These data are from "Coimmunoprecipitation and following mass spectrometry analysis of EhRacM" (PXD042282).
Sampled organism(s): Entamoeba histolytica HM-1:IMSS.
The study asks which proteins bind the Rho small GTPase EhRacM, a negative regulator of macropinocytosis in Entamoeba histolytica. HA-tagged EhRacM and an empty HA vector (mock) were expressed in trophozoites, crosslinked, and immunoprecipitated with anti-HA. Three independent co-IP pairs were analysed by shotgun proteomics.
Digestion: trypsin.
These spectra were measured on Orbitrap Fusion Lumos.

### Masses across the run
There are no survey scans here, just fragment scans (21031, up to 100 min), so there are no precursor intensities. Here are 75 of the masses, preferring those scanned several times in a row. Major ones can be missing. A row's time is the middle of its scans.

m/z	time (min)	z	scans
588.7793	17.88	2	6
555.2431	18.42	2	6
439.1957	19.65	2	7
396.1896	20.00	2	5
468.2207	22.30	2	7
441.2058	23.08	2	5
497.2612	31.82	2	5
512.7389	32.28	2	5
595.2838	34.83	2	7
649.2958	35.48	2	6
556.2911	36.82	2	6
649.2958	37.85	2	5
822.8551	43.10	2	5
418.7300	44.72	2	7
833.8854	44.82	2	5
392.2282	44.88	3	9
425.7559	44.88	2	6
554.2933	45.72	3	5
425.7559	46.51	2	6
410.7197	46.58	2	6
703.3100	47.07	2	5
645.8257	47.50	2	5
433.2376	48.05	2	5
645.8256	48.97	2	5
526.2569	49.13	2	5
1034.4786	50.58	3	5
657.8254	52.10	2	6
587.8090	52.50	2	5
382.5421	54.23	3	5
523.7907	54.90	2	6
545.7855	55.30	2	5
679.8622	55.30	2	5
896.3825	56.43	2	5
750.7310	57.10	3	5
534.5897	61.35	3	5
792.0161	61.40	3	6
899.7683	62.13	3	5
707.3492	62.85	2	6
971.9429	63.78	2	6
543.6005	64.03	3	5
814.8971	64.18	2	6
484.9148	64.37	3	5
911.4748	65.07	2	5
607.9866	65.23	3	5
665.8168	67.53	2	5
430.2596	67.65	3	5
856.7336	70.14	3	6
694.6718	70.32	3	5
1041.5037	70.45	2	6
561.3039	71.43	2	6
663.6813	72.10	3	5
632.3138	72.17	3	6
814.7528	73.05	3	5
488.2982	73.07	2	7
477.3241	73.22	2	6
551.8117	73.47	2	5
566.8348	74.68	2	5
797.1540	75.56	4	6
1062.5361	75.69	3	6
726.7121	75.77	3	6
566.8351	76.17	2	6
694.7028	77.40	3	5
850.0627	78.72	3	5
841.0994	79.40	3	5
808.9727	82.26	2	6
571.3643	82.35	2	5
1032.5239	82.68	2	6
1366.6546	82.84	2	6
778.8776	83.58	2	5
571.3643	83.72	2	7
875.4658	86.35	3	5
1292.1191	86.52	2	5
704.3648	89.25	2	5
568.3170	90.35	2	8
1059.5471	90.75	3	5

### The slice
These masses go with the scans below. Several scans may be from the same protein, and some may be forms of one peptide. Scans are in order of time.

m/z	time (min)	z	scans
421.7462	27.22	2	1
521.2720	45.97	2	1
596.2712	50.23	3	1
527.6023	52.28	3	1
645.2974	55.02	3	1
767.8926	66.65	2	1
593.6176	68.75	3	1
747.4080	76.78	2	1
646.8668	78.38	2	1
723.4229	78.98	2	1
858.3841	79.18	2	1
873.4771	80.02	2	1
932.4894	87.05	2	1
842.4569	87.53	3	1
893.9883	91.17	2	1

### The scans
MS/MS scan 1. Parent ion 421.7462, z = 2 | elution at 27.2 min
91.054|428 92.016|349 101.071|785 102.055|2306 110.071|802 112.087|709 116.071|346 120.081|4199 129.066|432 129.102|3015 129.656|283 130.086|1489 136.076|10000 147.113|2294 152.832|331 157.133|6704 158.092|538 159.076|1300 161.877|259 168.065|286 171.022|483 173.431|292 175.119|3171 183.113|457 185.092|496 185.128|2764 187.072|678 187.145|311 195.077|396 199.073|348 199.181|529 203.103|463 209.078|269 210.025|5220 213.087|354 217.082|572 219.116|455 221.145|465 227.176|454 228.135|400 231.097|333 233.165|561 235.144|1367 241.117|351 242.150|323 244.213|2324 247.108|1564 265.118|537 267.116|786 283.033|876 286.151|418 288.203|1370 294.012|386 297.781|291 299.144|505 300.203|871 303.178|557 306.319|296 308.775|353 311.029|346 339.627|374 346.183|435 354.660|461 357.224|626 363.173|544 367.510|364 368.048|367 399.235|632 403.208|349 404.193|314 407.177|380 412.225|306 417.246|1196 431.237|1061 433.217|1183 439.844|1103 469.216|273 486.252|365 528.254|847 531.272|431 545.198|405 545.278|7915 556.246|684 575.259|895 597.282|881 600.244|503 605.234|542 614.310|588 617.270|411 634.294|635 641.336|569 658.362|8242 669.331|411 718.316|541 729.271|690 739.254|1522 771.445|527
Ion assignments:
m/z 175.119: y1 +R
m/z 303.178: y2 +Q
m/z 431.237: y3 +Q
m/z 545.278: y4 +N
m/z 658.362: y5 +I
m/z 771.445: y6 +L
m/z 185.128: b2 +AL
m/z 158.092: y1-NH3
m/z 286.151: y2-NH3
m/z 528.254: y4-NH3
m/z 641.336: y5-NH3
m/z 157.133: a2
m/z 101.071: imm(Q)
m/z 112.087: imm(R-NH3)
Hits:
1) ALINQQR, 0.99
Protein: Serine/threonine-protein kinase TOR (EHI_169320, C4M249)

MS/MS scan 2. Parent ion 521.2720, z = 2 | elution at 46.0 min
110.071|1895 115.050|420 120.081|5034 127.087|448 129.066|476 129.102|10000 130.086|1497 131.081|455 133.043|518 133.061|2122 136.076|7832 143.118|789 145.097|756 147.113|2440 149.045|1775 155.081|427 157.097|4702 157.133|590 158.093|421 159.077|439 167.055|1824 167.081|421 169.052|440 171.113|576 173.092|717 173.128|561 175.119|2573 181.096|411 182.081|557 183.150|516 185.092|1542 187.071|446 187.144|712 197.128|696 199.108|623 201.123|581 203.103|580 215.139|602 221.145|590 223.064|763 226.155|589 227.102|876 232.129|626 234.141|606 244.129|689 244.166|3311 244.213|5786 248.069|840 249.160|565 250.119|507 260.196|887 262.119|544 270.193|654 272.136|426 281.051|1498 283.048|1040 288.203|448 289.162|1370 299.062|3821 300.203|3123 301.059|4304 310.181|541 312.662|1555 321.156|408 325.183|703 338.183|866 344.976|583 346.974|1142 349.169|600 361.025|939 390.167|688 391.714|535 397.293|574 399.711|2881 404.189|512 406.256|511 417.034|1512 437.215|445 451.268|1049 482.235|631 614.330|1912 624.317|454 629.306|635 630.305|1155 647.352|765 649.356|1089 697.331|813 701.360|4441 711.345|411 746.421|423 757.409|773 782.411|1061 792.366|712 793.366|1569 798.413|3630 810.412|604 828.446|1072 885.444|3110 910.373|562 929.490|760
Ion assignments:
m/z 175.119: y1 +R
m/z 338.183: y2 +Y
m/z 451.268: y3 +I
m/z 614.330: y4 +Y
m/z 701.360: y5 +S
m/z 798.413: y6 +P
m/z 399.711: y6²⁺
m/z 885.444: y7 +S
m/z 157.097: b2 +GV
m/z 244.129: b3 +S
m/z 158.093: y1-NH3
m/z 321.156: y2-NH3
m/z 129.102: a2
m/z 136.076: imm(Y)
Hits:
1) GVSPSYIYR, 0.99
Protein: Translation initiation factor eIF2B subunit beta (EHI_019170, C4M8A4)

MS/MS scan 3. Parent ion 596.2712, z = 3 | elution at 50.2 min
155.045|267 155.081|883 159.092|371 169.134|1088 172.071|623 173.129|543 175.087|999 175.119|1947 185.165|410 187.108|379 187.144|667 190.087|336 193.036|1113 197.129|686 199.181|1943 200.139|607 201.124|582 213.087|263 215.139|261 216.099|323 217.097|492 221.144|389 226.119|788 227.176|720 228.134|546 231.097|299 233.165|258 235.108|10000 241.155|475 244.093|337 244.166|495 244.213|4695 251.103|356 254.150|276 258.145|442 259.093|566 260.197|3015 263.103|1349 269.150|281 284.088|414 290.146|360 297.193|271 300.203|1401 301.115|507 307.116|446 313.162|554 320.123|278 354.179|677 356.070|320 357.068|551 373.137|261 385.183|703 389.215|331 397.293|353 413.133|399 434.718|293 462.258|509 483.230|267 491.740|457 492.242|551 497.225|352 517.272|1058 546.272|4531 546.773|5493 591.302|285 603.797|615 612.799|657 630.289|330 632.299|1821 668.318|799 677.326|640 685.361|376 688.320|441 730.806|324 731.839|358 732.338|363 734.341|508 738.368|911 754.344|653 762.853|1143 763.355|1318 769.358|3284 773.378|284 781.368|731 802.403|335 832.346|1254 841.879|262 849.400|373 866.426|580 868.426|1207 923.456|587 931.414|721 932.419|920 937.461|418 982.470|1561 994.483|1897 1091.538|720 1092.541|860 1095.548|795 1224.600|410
Ion assignments:
m/z 175.119: y1 +R
m/z 290.146: y2 +D
m/z 389.215: y3 +V
m/z 517.272: y4 +Q
m/z 632.299: y5 +D
m/z 769.358: y6 +H
m/z 385.183: y6²⁺
m/z 868.426: y7 +V
m/z 434.718: y7²⁺
m/z 982.470: y8 +N
m/z 491.740: y8²⁺
m/z 1095.548: y9 +L
m/z 1224.600: y10 +E
m/z 612.799: y10²⁺
m/z 677.326: y11²⁺ +E
m/z 734.341: y12²⁺ +N
m/z 762.853: y13²⁺ +G
m/z 263.103: b2 +DF
m/z 320.123: b3 +G
m/z 483.230: y8-NH3²⁺
m/z 603.797: y10-H2O²⁺
m/z 668.318: y11-H2O²⁺
m/z 754.344: y13-NH3²⁺
m/z 235.108: a2
m/z 301.115: internal GNE
m/z 373.137: internal NEE
m/z 492.242: y8²⁺+i
m/z 763.355: y13²⁺+i
Hits:
1) DFGNEELNVHDQVDR, 0.99
Protein: Serine/threonine-protein kinase TOR (EHI_169320, C4M249)
Probably mixed in: VPGAQFESDIK, charge 2, m/z 595.81; its peaks: b2 197.129, b3 254.150, y2 260.197, y4 462.258, y5 591.302, y6 738.368, y7 866.426, b9 931.414, y8 937.461, y9 994.483, y10 1091.538

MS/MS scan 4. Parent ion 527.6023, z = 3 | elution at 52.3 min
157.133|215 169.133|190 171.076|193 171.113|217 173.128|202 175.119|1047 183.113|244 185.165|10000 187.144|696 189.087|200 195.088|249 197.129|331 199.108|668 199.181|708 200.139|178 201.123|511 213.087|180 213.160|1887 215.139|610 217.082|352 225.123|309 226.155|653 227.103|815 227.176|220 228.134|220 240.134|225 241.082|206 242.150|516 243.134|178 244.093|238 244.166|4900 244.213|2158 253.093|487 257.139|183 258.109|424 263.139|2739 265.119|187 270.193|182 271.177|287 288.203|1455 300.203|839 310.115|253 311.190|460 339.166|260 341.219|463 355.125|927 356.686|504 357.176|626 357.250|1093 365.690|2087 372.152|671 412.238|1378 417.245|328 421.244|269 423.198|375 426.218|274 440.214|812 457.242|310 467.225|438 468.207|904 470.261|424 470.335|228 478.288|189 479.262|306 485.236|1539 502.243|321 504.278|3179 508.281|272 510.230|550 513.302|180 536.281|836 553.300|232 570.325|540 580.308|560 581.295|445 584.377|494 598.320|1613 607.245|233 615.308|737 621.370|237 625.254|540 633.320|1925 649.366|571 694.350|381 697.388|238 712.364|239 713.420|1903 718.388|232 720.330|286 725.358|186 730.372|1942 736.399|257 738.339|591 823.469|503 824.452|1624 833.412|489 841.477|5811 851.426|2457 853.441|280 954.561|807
Ion assignments:
m/z 175.119: y1 +R
m/z 288.203: y2 +I
m/z 417.245: y3 +E
m/z 504.278: y4 +S
m/z 633.320: y5 +E
m/z 730.372: y6 +P
m/z 365.690: y6²⁺
m/z 227.176: b2 +LL
m/z 479.262: b4 +DH
m/z 240.134: b4²⁺
m/z 536.281: b5 +G
m/z 649.366: b6 +L
m/z 736.399: b7 +S
m/z 851.426: b8 +D
m/z 426.218: b8²⁺
m/z 270.193: y2-H2O
m/z 271.177: y2-NH3
m/z 615.308: y5-H2O
m/z 712.364: y6-H2O
m/z 356.686: y6-H2O²⁺
m/z 357.176: y6-NH3²⁺
m/z 725.358: y13-H2O²⁺
m/z 718.388: b7-H2O
m/z 833.412: b8-H2O
m/z 199.181: a2
m/z 621.370: a6
m/z 310.115: internal DHG
m/z 423.198: internal LDHG
Hits:
1) LLDHGLSDPESEIR, 0.99
Protein: Serine/threonine-protein kinase TOR (EHI_169320, C4M249)
Probably mixed in: VIQENLLPK, charge 2, m/z 527.32; its peaks: b2 213.160, y2 244.166, b3 341.219, y3 357.250, b4 470.261, y4 470.335, y5 584.377, b6 697.388, y6 713.420, y7 841.477, y8 954.561

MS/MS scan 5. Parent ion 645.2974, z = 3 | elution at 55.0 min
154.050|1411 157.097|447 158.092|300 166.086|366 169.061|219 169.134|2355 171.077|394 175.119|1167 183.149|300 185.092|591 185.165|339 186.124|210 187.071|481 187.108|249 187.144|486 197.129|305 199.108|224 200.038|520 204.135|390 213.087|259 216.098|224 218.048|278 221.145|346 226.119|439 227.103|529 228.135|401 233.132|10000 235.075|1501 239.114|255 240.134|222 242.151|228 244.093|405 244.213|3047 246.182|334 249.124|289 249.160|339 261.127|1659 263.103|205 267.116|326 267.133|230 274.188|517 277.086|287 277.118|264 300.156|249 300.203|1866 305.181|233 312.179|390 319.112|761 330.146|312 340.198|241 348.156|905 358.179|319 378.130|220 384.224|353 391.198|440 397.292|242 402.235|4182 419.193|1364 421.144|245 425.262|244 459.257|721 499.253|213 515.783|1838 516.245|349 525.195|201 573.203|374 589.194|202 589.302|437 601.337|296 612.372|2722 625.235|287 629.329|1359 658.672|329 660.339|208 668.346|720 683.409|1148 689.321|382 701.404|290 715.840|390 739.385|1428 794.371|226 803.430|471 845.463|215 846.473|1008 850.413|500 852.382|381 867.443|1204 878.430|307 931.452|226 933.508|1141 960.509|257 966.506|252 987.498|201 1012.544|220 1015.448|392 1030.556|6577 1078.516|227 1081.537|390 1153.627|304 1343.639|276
Ion assignments:
m/z 175.119: y1 +R
m/z 312.179: y2 +H
m/z 425.262: y3 +L
m/z 668.346: y5 +NE
m/z 739.385: y6 +A
m/z 867.443: y7 +Q
m/z 966.506: y8 +V
m/z 1081.537: y9 +D
m/z 1343.639: y11 +DF
m/z 850.413: y14²⁺ +LNE
m/z 235.075: b2 +SM[Oxidation]
m/z 348.156: b3 +L
m/z 158.092: y1-NH3
m/z 171.077: b2-CH4SO
m/z 330.146: b3-H2O
Hits:
1) SM[Oxidation]LNEDFDVQANELHR, 0.90
Protein: Translation initiation factor eIF2B subunit beta (EHI_019170, C4M8A4)

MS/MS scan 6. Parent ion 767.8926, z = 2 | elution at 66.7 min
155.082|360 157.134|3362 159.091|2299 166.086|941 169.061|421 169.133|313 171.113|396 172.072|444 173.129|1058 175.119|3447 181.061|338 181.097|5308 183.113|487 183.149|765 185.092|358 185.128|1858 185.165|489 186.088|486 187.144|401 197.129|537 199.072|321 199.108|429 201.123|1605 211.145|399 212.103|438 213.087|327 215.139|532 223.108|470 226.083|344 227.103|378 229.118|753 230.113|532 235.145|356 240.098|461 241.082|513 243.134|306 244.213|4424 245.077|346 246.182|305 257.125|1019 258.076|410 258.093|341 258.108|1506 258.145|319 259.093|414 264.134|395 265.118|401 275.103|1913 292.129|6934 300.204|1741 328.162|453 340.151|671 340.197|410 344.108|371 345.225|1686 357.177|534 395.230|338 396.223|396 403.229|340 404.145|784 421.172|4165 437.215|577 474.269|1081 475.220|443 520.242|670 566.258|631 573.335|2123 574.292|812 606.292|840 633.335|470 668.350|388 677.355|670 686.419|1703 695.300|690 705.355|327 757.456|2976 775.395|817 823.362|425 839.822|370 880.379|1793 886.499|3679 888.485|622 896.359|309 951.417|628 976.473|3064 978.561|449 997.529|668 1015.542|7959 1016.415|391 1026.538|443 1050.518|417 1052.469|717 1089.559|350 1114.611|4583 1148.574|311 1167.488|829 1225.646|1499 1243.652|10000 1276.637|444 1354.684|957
Ion assignments:
m/z 175.119: y1 +R
m/z 345.225: y3 +GI
m/z 474.269: y4 +E
m/z 573.335: y5 +V
m/z 686.419: y6 +I
m/z 757.456: y7 +A
m/z 886.499: y8 +E
m/z 1015.542: y9 +E
m/z 1114.611: y10 +V
m/z 1243.652: y11 +E
m/z 292.129: b2 +YQ
m/z 421.172: b3 +E
m/z 520.242: b4 +V
m/z 997.529: y9-H2O
m/z 1225.646: y11-H2O
m/z 1354.684: y12-NH3
m/z 677.355: y12-H2O²⁺
m/z 275.103: b2-NH3
m/z 404.145: b3-NH3
m/z 264.134: a2
m/z 157.134: internal AI-CO
m/z 171.113: internal GI
m/z 185.128: internal AI
m/z 201.123: internal EV-CO
m/z 229.118: internal EV
m/z 230.113: internal QE-CO
m/z 240.098: internal QE-H2O
m/z 241.082: internal EE-H2O
m/z 258.108: internal QE
m/z 259.093: internal EE
m/z 357.177: internal QEV
Hits:
1) YQEVEEAIVEGIR, 0.99
Protein: Serine/threonine-protein kinase TOR (EHI_169320, C4M249)

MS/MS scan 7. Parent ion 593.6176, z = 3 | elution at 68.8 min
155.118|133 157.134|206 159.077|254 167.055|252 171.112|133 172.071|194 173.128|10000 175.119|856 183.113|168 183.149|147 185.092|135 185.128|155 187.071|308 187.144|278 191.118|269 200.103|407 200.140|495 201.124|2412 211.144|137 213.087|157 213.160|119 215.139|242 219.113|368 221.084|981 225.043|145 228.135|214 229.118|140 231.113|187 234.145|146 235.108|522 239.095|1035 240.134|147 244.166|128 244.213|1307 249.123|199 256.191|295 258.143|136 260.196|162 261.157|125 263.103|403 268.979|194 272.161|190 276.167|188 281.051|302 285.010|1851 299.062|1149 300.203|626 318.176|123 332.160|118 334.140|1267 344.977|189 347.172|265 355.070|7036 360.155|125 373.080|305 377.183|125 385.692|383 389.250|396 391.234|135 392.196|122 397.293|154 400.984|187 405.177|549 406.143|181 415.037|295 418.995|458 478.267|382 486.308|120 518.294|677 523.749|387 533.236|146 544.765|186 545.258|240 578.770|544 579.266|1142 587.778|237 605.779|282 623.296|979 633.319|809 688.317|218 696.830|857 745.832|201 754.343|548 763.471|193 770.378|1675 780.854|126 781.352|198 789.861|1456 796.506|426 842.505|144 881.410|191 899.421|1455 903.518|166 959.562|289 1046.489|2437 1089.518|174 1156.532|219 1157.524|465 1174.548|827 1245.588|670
Ion assignments:
m/z 175.119: y1 +R
m/z 276.167: y2 +T
m/z 389.250: y3 +L
m/z 518.294: y4 +E
m/z 633.319: y5 +D
m/z 770.378: y6 +H
m/z 385.692: y6²⁺
m/z 899.421: y7 +E
m/z 1046.489: y8 +F
m/z 523.749: y8²⁺
m/z 1174.548: y9 +Q
m/z 587.778: y9²⁺
m/z 1245.588: y10 +A
m/z 623.296: y10²⁺
m/z 696.830: y11²⁺ +F
m/z 754.343: y12²⁺ +D
m/z 789.861: y13²⁺ +A
m/z 201.124: b2 +SI
m/z 272.161: b3 +A
m/z 377.183: y6-NH3²⁺
m/z 881.410: y7-H2O
m/z 1156.532: y9-H2O
m/z 1157.524: y9-NH3
m/z 578.770: y9-H2O²⁺
m/z 579.266: y9-NH3²⁺
m/z 688.317: y11-NH3²⁺
m/z 745.832: y12-NH3²⁺
m/z 780.854: y13-H2O²⁺
m/z 781.352: y13-NH3²⁺
m/z 183.113: b2-H2O
m/z 173.128: a2
m/z 244.166: a3
m/z 157.134: internal IA-CO
m/z 159.077: internal AD-CO
m/z 185.128: internal IA
m/z 187.071: internal AD
m/z 187.144: internal LT-CO
m/z 191.118: internal FA-CO
m/z 200.103: internal AQ
m/z 215.139: internal LT
m/z 219.113: internal FA
m/z 235.108: internal DF-CO
m/z 263.103: internal DF
m/z 334.140: internal ADF
m/z 347.172: internal FAQ
m/z 405.177: internal QFE
Hits:
1) SIADFAQFEHDELTR, 0.99
Protein: Serine/threonine-protein kinase TOR (EHI_169320, C4M249)

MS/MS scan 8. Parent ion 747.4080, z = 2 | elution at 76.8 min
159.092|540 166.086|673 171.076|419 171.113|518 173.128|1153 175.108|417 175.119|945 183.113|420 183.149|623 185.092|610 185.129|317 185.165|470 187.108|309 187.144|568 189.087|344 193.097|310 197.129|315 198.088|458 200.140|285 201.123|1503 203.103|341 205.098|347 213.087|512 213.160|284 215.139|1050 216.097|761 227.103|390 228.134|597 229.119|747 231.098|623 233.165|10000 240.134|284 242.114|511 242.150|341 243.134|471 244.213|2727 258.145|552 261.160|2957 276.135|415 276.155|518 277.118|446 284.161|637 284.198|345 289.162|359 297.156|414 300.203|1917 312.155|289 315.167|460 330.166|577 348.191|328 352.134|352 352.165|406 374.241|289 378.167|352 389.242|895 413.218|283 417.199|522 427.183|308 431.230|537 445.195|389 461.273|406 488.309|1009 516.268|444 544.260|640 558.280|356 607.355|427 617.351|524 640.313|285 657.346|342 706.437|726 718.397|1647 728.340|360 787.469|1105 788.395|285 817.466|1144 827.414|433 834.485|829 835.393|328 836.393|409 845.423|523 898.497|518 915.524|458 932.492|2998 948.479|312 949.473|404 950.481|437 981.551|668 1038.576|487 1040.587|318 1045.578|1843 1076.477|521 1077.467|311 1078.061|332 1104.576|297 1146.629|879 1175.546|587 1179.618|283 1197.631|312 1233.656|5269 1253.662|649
Ion assignments:
m/z 276.155: y2 +EK
m/z 389.242: y3 +L
m/z 488.309: y4 +V
m/z 617.351: y5 +E
m/z 718.397: y6 +T
m/z 817.466: y7 +V
m/z 932.492: y8 +D
m/z 1045.578: y9 +L
m/z 1146.629: y10 +T
m/z 1233.656: y11 +S
m/z 261.160: b2 +FI
m/z 348.191: b3 +S
m/z 258.145: y2-H2O
m/z 431.230: b4-H2O
m/z 233.165: a2
m/z 171.076: internal ST-H2O
m/z 173.128: internal IS-CO
m/z 183.113: internal IS-H2O
m/z 185.165: internal VL-CO
m/z 187.144: internal TL-CO
m/z 189.087: internal ST
m/z 197.129: internal TL-H2O
m/z 201.123: internal IS
m/z 203.103: internal TE-CO
m/z 213.087: internal TE-H2O
m/z 213.160: internal VL
m/z 215.139: internal TL
m/z 229.119: internal LD
m/z 231.098: internal TE
m/z 243.134: internal LE
m/z 312.155: internal TLD-H2O
m/z 330.166: internal TLD
m/z 417.199: internal STLD
m/z 445.195: internal DVTE
Hits:
1) FISTLDVTEVLEK, 0.99
Protein: Serine/threonine-protein kinase TOR (EHI_169320, C4M249)
Probably mixed in: GINPDEAVAYGAAVQGGVLSNIK, charge 3, m/z 748.39; its peaks: b2 171.113, y3 374.241, y4 461.273, y8 787.469, y9 915.524

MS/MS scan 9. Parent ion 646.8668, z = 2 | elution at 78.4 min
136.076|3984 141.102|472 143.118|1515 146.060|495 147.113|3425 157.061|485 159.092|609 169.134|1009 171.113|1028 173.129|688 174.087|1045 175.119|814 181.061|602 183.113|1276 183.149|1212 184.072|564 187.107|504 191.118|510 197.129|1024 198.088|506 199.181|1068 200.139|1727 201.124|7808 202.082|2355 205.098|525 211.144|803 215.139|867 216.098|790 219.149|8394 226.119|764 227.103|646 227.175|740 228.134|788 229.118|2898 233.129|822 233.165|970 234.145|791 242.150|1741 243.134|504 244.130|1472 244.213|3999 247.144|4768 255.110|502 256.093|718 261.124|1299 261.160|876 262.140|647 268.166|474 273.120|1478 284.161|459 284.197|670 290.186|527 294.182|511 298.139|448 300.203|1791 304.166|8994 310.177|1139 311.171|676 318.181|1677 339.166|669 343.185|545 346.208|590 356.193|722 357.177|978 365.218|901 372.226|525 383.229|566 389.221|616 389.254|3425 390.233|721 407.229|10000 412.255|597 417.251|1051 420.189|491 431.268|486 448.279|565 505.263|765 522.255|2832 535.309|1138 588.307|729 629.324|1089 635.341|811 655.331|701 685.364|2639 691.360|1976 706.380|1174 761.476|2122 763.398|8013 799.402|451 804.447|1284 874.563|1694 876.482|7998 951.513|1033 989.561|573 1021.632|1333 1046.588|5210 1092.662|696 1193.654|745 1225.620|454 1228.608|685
Ion assignments:
m/z 147.113: y1 +K
m/z 310.177: y2 +Y
m/z 407.229: y3 +P
m/z 522.255: y4 +D
m/z 635.341: y5 +I
m/z 706.380: y6 +A
m/z 763.398: y7 +G
m/z 876.482: y8 +I
m/z 989.561: y9 +I
m/z 1046.588: y10 +G
m/z 1193.654: y11 +F
m/z 247.144: b2 +VF
m/z 304.166: b3 +G
m/z 417.251: b4 +I
m/z 389.221: y3-H2O
m/z 219.149: a2
m/z 389.254: a4
m/z 143.118: internal GI-CO
m/z 171.113: internal GI
m/z 199.181: internal II-CO
m/z 201.124: internal ID-CO
m/z 205.098: internal FG
m/z 227.175: internal II
m/z 229.118: internal ID
m/z 233.129: internal PY-CO
m/z 242.150: internal IGA
m/z 261.124: internal PY
m/z 284.197: internal GII
m/z 318.181: internal FGI
m/z 357.177: internal GAID
m/z 431.268: internal FGII
m/z 136.076: imm(Y)
Hits:
1) VFGIIGAIDPYK, 0.99
Protein: Serine/threonine-protein kinase TOR (EHI_169320, C4M249)
Probably mixed in: NSAFLLLSTISK, charge 2, m/z 647.38; its peaks: b2 202.082, y2 234.145, b3 273.120, b4 420.189, y4 448.279, y5 535.309, y7 761.476, y8 874.563, y9 1021.632, y10 1092.662

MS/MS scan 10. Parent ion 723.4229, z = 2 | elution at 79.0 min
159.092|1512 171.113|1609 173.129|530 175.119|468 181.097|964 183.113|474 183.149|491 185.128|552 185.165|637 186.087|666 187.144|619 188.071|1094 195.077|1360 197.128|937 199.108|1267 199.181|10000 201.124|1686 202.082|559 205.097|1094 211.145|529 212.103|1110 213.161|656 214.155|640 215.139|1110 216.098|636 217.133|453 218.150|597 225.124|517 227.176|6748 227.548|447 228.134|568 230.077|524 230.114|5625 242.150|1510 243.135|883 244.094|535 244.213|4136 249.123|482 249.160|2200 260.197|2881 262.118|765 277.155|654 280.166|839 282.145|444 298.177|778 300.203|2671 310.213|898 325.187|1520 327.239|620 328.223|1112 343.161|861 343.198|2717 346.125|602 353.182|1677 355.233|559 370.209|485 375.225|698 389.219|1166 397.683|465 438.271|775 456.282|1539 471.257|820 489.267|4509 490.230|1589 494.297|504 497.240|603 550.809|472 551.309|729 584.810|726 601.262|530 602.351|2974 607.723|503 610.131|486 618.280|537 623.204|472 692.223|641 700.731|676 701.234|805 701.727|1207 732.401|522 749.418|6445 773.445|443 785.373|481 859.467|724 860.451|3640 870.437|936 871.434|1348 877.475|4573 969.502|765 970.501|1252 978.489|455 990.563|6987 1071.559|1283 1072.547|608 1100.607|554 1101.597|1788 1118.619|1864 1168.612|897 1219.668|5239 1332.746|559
Ion assignments:
m/z 260.197: y2 +LK
m/z 375.225: y3 +D
m/z 489.267: y4 +N
m/z 602.351: y5 +I
m/z 749.418: y6 +F
m/z 877.475: y7 +Q
m/z 990.563: y8 +L
m/z 1118.619: y9 +Q
m/z 1219.668: y10 +T
m/z 1332.746: y11 +L
m/z 227.176: b2 +LL
m/z 328.223: b3 +T
m/z 456.282: b4 +Q
m/z 471.257: y4-H2O
m/z 859.467: y7-H2O
m/z 860.451: y7-NH3
m/z 1100.607: y9-H2O
m/z 1101.597: y9-NH3
m/z 550.809: y9-H2O²⁺
m/z 310.213: b3-H2O
m/z 438.271: b4-H2O
m/z 199.181: a2
m/z 187.144: internal LT-CO
m/z 197.128: internal LT-H2O
m/z 202.082: internal ND-CO
m/z 212.103: internal TQ-H2O
m/z 214.155: internal QL-CO
m/z 215.139: internal LT
m/z 228.134: internal IN
m/z 230.077: internal ND
m/z 230.114: internal TQ
m/z 242.150: internal QL
m/z 325.187: internal LTQ-H2O
m/z 343.161: internal IND
m/z 343.198: internal LTQ
m/z 370.209: internal QLQ
m/z 389.219: internal LQF
m/z 490.230: internal FIND
Hits:
1) LLTQLQFINDLK, 0.99
Protein: Serine/threonine-protein kinase TOR (EHI_169320, C4M249)

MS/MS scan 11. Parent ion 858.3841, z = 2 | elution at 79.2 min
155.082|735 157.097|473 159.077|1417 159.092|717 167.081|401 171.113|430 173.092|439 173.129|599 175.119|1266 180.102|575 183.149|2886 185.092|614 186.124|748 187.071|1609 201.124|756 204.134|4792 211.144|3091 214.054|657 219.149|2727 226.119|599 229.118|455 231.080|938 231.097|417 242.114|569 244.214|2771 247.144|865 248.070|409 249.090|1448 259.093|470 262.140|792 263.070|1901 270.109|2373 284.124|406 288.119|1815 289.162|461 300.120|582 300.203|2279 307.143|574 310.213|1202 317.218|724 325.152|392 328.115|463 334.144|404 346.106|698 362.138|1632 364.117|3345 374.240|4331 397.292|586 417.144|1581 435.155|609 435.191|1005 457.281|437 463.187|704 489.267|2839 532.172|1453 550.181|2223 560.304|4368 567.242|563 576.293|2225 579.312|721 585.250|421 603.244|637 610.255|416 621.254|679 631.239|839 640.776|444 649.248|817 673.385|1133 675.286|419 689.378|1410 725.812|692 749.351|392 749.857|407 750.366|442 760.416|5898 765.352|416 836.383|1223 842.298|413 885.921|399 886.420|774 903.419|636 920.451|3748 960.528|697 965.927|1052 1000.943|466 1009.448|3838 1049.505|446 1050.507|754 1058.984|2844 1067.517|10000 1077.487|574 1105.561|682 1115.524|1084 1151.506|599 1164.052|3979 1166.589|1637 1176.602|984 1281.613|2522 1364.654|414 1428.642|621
Ion assignments:
m/z 204.134: y2 +GK
m/z 317.218: y3 +L
m/z 374.240: y4 +G
m/z 489.267: y5 +D
m/z 560.304: y6 +A
m/z 673.385: y7 +I
m/z 760.416: y8 +S
m/z 920.451: y9 +C[Carbamidomethyl]
m/z 1067.517: y10 +F
m/z 1166.589: y11 +V
m/z 1281.613: y12 +D
m/z 1428.642: y13 +M[Oxidation]
m/z 765.352: y14²⁺ +T
m/z 187.071: b2 +DA
m/z 288.119: b3 +T
m/z 435.155: b4 +M[Oxidation]
m/z 550.181: b5 +D
m/z 649.248: b6 +V
m/z 186.124: y2-H2O
m/z 903.419: y9-NH3
m/z 1049.505: y10-H2O
m/z 1364.654: y13-CH4SO
m/z 270.109: b3-H2O
m/z 417.144: b4-H2O
m/z 532.172: b5-H2O
m/z 585.250: b6-CH4SO
m/z 631.239: b6-H2O
m/z 159.077: a2
m/z 621.254: a6
m/z 155.082: internal AT-H2O
m/z 171.113: internal GL
m/z 173.092: internal AT
m/z 173.129: internal SI-CO
m/z 201.124: internal SI
m/z 219.149: internal VF-CO
m/z 231.080: internal TM[Oxidation]-H2O
m/z 247.144: internal VF
m/z 248.070: internal C[Carbamidomethyl]S
m/z 249.090: internal TM[Oxidation]
m/z 263.070: internal M[Oxidation]D
m/z 346.106: internal TM[Oxidation]D-H2O
m/z 362.138: internal M[Oxidation]DV
m/z 364.117: internal TM[Oxidation]D
m/z 463.187: internal TM[Oxidation]DV
Hits:
1) DATM[Oxidation]DVFC[Carbamidomethyl]SIADGLGK, 0.99
Protein: Serine/threonine-protein kinase TOR (EHI_169320, C4M249)

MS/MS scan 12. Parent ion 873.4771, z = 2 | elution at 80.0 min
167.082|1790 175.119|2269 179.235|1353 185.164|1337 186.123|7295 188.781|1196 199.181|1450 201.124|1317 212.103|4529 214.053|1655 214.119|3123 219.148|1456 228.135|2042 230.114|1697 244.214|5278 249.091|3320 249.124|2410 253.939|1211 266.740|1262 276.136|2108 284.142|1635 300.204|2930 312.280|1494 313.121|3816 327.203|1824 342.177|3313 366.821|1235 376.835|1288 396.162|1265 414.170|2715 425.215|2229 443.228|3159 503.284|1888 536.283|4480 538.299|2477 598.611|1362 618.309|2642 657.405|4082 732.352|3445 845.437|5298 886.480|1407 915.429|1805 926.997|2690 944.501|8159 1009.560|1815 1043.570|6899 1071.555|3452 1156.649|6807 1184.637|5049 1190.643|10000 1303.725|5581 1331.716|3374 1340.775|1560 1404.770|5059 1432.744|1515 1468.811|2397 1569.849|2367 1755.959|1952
Ion assignments:
m/z 503.284: y4
m/z 618.309: y5 +D
m/z 732.352: y6 +N
m/z 845.437: y7 +L
m/z 944.501: y8 +V
m/z 1043.570: y9 +V
m/z 1190.643: y10 +F
m/z 1303.725: y11 +L
m/z 1404.770: y12 +T
m/z 214.119: b2 +NV
m/z 342.177: b3 +Q
m/z 443.228: b4 +T
m/z 425.215: b4-H2O
m/z 538.299: b5-H2O
m/z 186.123: a2
m/z 212.103: internal QT-H2O
m/z 228.135: internal VQ
m/z 230.114: internal QT
m/z 327.203: internal VLN
Hits:
1) NVQTLFVVLNDENLK, 0.99
Protein: Serine/threonine-protein kinase TOR (EHI_169320, C4M249)

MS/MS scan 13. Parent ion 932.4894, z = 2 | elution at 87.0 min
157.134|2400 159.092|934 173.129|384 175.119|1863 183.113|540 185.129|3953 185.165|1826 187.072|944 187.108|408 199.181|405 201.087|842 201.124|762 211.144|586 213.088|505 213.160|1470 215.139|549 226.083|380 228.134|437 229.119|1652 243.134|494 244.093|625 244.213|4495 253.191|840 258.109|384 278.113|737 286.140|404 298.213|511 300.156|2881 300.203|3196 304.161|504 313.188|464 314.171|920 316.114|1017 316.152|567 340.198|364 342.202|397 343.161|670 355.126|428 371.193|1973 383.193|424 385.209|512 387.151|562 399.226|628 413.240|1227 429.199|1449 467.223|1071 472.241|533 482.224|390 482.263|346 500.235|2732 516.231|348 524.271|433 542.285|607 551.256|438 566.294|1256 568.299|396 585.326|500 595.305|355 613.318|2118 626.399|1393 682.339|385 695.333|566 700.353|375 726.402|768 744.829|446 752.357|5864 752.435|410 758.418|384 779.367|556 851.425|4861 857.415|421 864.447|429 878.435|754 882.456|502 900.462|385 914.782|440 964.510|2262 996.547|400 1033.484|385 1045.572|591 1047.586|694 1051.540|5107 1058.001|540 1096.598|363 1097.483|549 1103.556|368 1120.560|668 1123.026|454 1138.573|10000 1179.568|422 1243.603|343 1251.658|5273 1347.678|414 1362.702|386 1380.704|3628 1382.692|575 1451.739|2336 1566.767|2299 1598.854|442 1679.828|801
Ion assignments:
m/z 175.119: y1 +R
m/z 304.161: y2 +E
m/z 467.223: y3 +Y
m/z 566.294: y4 +V
m/z 695.333: y5 +E
m/z 752.357: y6 +G
m/z 851.425: y7 +V
m/z 964.510: y8 +L
m/z 1051.540: y9 +S
m/z 1138.573: y10 +S
m/z 1251.658: y11 +L
m/z 1380.704: y12 +E
m/z 1451.739: y13 +A
m/z 1566.767: y14 +D
m/z 185.129: b2 +IA
m/z 298.213: b3 +L
m/z 413.240: b4 +D
m/z 613.318: b6 +AE
m/z 726.402: b7 +L
m/z 900.462: b9 +SS
m/z 1120.560: y10-H2O
m/z 1362.702: y12-H2O
m/z 682.339: y12-NH3²⁺
m/z 595.305: b6-H2O
m/z 882.456: b9-H2O
m/z 157.134: a2
m/z 585.326: a6
m/z 173.129: internal LS-CO
m/z 183.113: internal LS-H2O
m/z 185.165: internal LV-CO
m/z 187.072: internal DA
m/z 201.087: internal AE
m/z 201.124: internal LS
m/z 213.160: internal LV
m/z 215.139: internal EL-CO
m/z 229.119: internal LD
m/z 243.134: internal EL
m/z 286.140: internal VGE
m/z 300.156: internal ALD
m/z 314.171: internal AEL
m/z 316.114: internal DAE
m/z 371.193: internal ALDA
m/z 385.209: internal VGEV
m/z 399.226: internal LVGE
m/z 429.199: internal LDAE
Hits:
1) IALDAELSSLVGEVYER, 0.99
Protein: Serine/threonine-protein kinase TOR (EHI_169320, C4M249)

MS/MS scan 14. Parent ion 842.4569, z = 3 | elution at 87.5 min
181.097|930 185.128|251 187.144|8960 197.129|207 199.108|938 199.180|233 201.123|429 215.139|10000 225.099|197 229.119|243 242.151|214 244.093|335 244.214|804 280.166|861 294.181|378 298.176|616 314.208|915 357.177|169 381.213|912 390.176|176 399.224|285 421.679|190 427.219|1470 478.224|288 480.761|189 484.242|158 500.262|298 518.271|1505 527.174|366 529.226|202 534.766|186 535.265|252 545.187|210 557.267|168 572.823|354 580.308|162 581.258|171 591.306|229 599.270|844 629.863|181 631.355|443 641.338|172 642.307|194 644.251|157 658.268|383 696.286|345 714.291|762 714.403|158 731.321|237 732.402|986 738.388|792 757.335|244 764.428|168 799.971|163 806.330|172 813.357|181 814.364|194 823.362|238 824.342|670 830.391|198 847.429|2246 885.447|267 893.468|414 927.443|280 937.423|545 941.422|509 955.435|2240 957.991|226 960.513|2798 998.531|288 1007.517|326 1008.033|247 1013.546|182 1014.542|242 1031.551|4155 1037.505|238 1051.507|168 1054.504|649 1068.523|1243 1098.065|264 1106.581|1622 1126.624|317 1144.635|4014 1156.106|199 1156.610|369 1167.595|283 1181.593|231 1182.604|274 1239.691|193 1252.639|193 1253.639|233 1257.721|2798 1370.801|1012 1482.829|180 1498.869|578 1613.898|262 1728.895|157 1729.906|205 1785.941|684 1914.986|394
Ion assignments:
m/z 294.181: y2 +FK
m/z 381.213: y3 +S
m/z 518.271: y4 +H
m/z 631.355: y5 +L
m/z 732.402: y6 +T
m/z 847.429: y7 +D
m/z 960.513: y8 +L
m/z 480.761: y8²⁺
m/z 1031.551: y9 +A
m/z 1144.635: y10 +L
m/z 572.823: y10²⁺
m/z 1257.721: y11 +I
m/z 1370.801: y12 +I
m/z 1498.869: y13 +Q
m/z 1613.898: y14 +D
m/z 1728.895: y15 +D
m/z 1785.941: y16 +G
m/z 893.468: y16²⁺
m/z 1914.986: y17 +E
m/z 957.991: y17²⁺
m/z 1007.517: y18²⁺ +V
m/z 1106.581: y20²⁺ +PT
m/z 1156.106: y21²⁺ +V
m/z 215.139: b2 +TI
m/z 314.208: b3 +V
m/z 500.262: y4-H2O
m/z 1013.546: y9-H2O
m/z 1126.624: y10-H2O
m/z 998.531: y18-H2O²⁺
m/z 1098.065: y20-NH3²⁺
m/z 197.129: b2-H2O
m/z 187.144: a2
m/z 181.097: internal PT-H2O
m/z 185.128: internal LA
m/z 199.108: internal PT
m/z 201.123: internal TV
m/z 225.099: internal HS
m/z 229.119: internal VE
m/z 242.151: internal QI
m/z 244.093: internal DQ
m/z 280.166: internal VPT-H2O
m/z 298.176: internal VPT
m/z 357.177: internal DQI
m/z 427.219: internal PTVE
m/z 484.242: internal PTVEG
m/z 599.270: internal PTVEGD
m/z 1156.610: y21²⁺+i
m/z 1729.906: y15+i
Hits:
1) TIVPTVEGDDQIILALDTLHSFK, 0.99
Protein: Serine/threonine-protein kinase TOR (EHI_169320, C4M249)

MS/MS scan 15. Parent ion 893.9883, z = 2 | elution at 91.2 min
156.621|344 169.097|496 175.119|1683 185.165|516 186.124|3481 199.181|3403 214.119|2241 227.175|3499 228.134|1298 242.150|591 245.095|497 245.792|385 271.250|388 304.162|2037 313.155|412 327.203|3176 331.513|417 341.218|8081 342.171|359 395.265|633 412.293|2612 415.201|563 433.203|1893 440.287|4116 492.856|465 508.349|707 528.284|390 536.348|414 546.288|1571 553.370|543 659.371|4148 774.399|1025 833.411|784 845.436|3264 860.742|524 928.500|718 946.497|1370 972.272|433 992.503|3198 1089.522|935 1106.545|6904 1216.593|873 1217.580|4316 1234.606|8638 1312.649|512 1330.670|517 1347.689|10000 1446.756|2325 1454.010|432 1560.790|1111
Ion assignments:
m/z 175.119: y1 +R
m/z 304.162: y2 +E
m/z 433.203: y3 +E
m/z 546.288: y4 +I
m/z 659.371: y5 +I
m/z 774.399: y6 +D
m/z 845.436: y7 +A
m/z 992.503: y8 +F
m/z 1106.545: y9 +N
m/z 1234.606: y10 +Q
m/z 1347.689: y11 +L
m/z 1446.756: y12 +V
m/z 1560.790: y13 +N
m/z 227.175: b2 +LL
m/z 341.218: b3 +N
m/z 440.287: b4 +V
m/z 553.370: b5 +L
m/z 1089.522: y9-NH3
m/z 1216.593: y10-H2O
m/z 1217.580: y10-NH3
m/z 1330.670: y11-NH3
m/z 536.348: b5-NH3
m/z 199.181: a2
m/z 412.293: a4
m/z 186.124: internal NV-CO
m/z 214.119: internal NV
m/z 228.134: internal LN
m/z 242.150: internal LQ
m/z 327.203: internal LNV
Hits:
1) LLNVLQNFADIIEER, 0.99
Protein: Serine/threonine-protein kinase TOR (EHI_169320, C4M249)

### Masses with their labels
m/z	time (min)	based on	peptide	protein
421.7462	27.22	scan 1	ALINQQR	Serine/threonine-protein kinase TOR (C4M249)
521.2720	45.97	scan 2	GVSPSYIYR	Translation initiation factor eIF2B subunit beta (C4M8A4)
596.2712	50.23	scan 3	DFGNEELNVHDQVDR	Serine/threonine-protein kinase TOR (C4M249)
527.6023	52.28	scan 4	LLDHGLSDPESEIR	Serine/threonine-protein kinase TOR (C4M249)
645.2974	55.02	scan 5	SM[Oxidation]LNEDFDVQANELHR	Translation initiation factor eIF2B subunit beta (C4M8A4)
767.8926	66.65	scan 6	YQEVEEAIVEGIR	Serine/threonine-protein kinase TOR (C4M249)
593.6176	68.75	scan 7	SIADFAQFEHDELTR	Serine/threonine-protein kinase TOR (C4M249)
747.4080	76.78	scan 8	FISTLDVTEVLEK	Serine/threonine-protein kinase TOR (C4M249)
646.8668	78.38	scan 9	VFGIIGAIDPYK	Serine/threonine-protein kinase TOR (C4M249)
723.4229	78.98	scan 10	LLTQLQFINDLK	Serine/threonine-protein kinase TOR (C4M249)
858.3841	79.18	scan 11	DATM[Oxidation]DVFC[Carbamidomethyl]SIADGLGK	Serine/threonine-protein kinase TOR (C4M249)
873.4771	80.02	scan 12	NVQTLFVVLNDENLK	Serine/threonine-protein kinase TOR (C4M249)
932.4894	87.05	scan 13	IALDAELSSLVGEVYER	Serine/threonine-protein kinase TOR (C4M249)
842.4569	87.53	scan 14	TIVPTVEGDDQIILALDTLHSFK	Serine/threonine-protein kinase TOR (C4M249)
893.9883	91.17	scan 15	LLNVLQNFADIIEER	Serine/threonine-protein kinase TOR (C4M249)

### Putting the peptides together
- Scans 1, 3, 4, 6, 7, 8, 9, 10, 11, 12, 13, 14 and 15: 13 peptides of Serine/threonine-protein kinase TOR (EHI_169320, C4M249). These scans cover residues 311-325, 483-505, 550-576, 596-610, 641-652, 794-805, 1062-1077, 1451-1474, 1608-1622, 1742-1754 and 2306-2320 of its 2342 residues.
- Scans 2 and 5: 2 peptides of Translation initiation factor eIF2B subunit beta (EHI_019170, C4M8A4). These scans cover residues 90-105 and 354-362 of its 380 residues.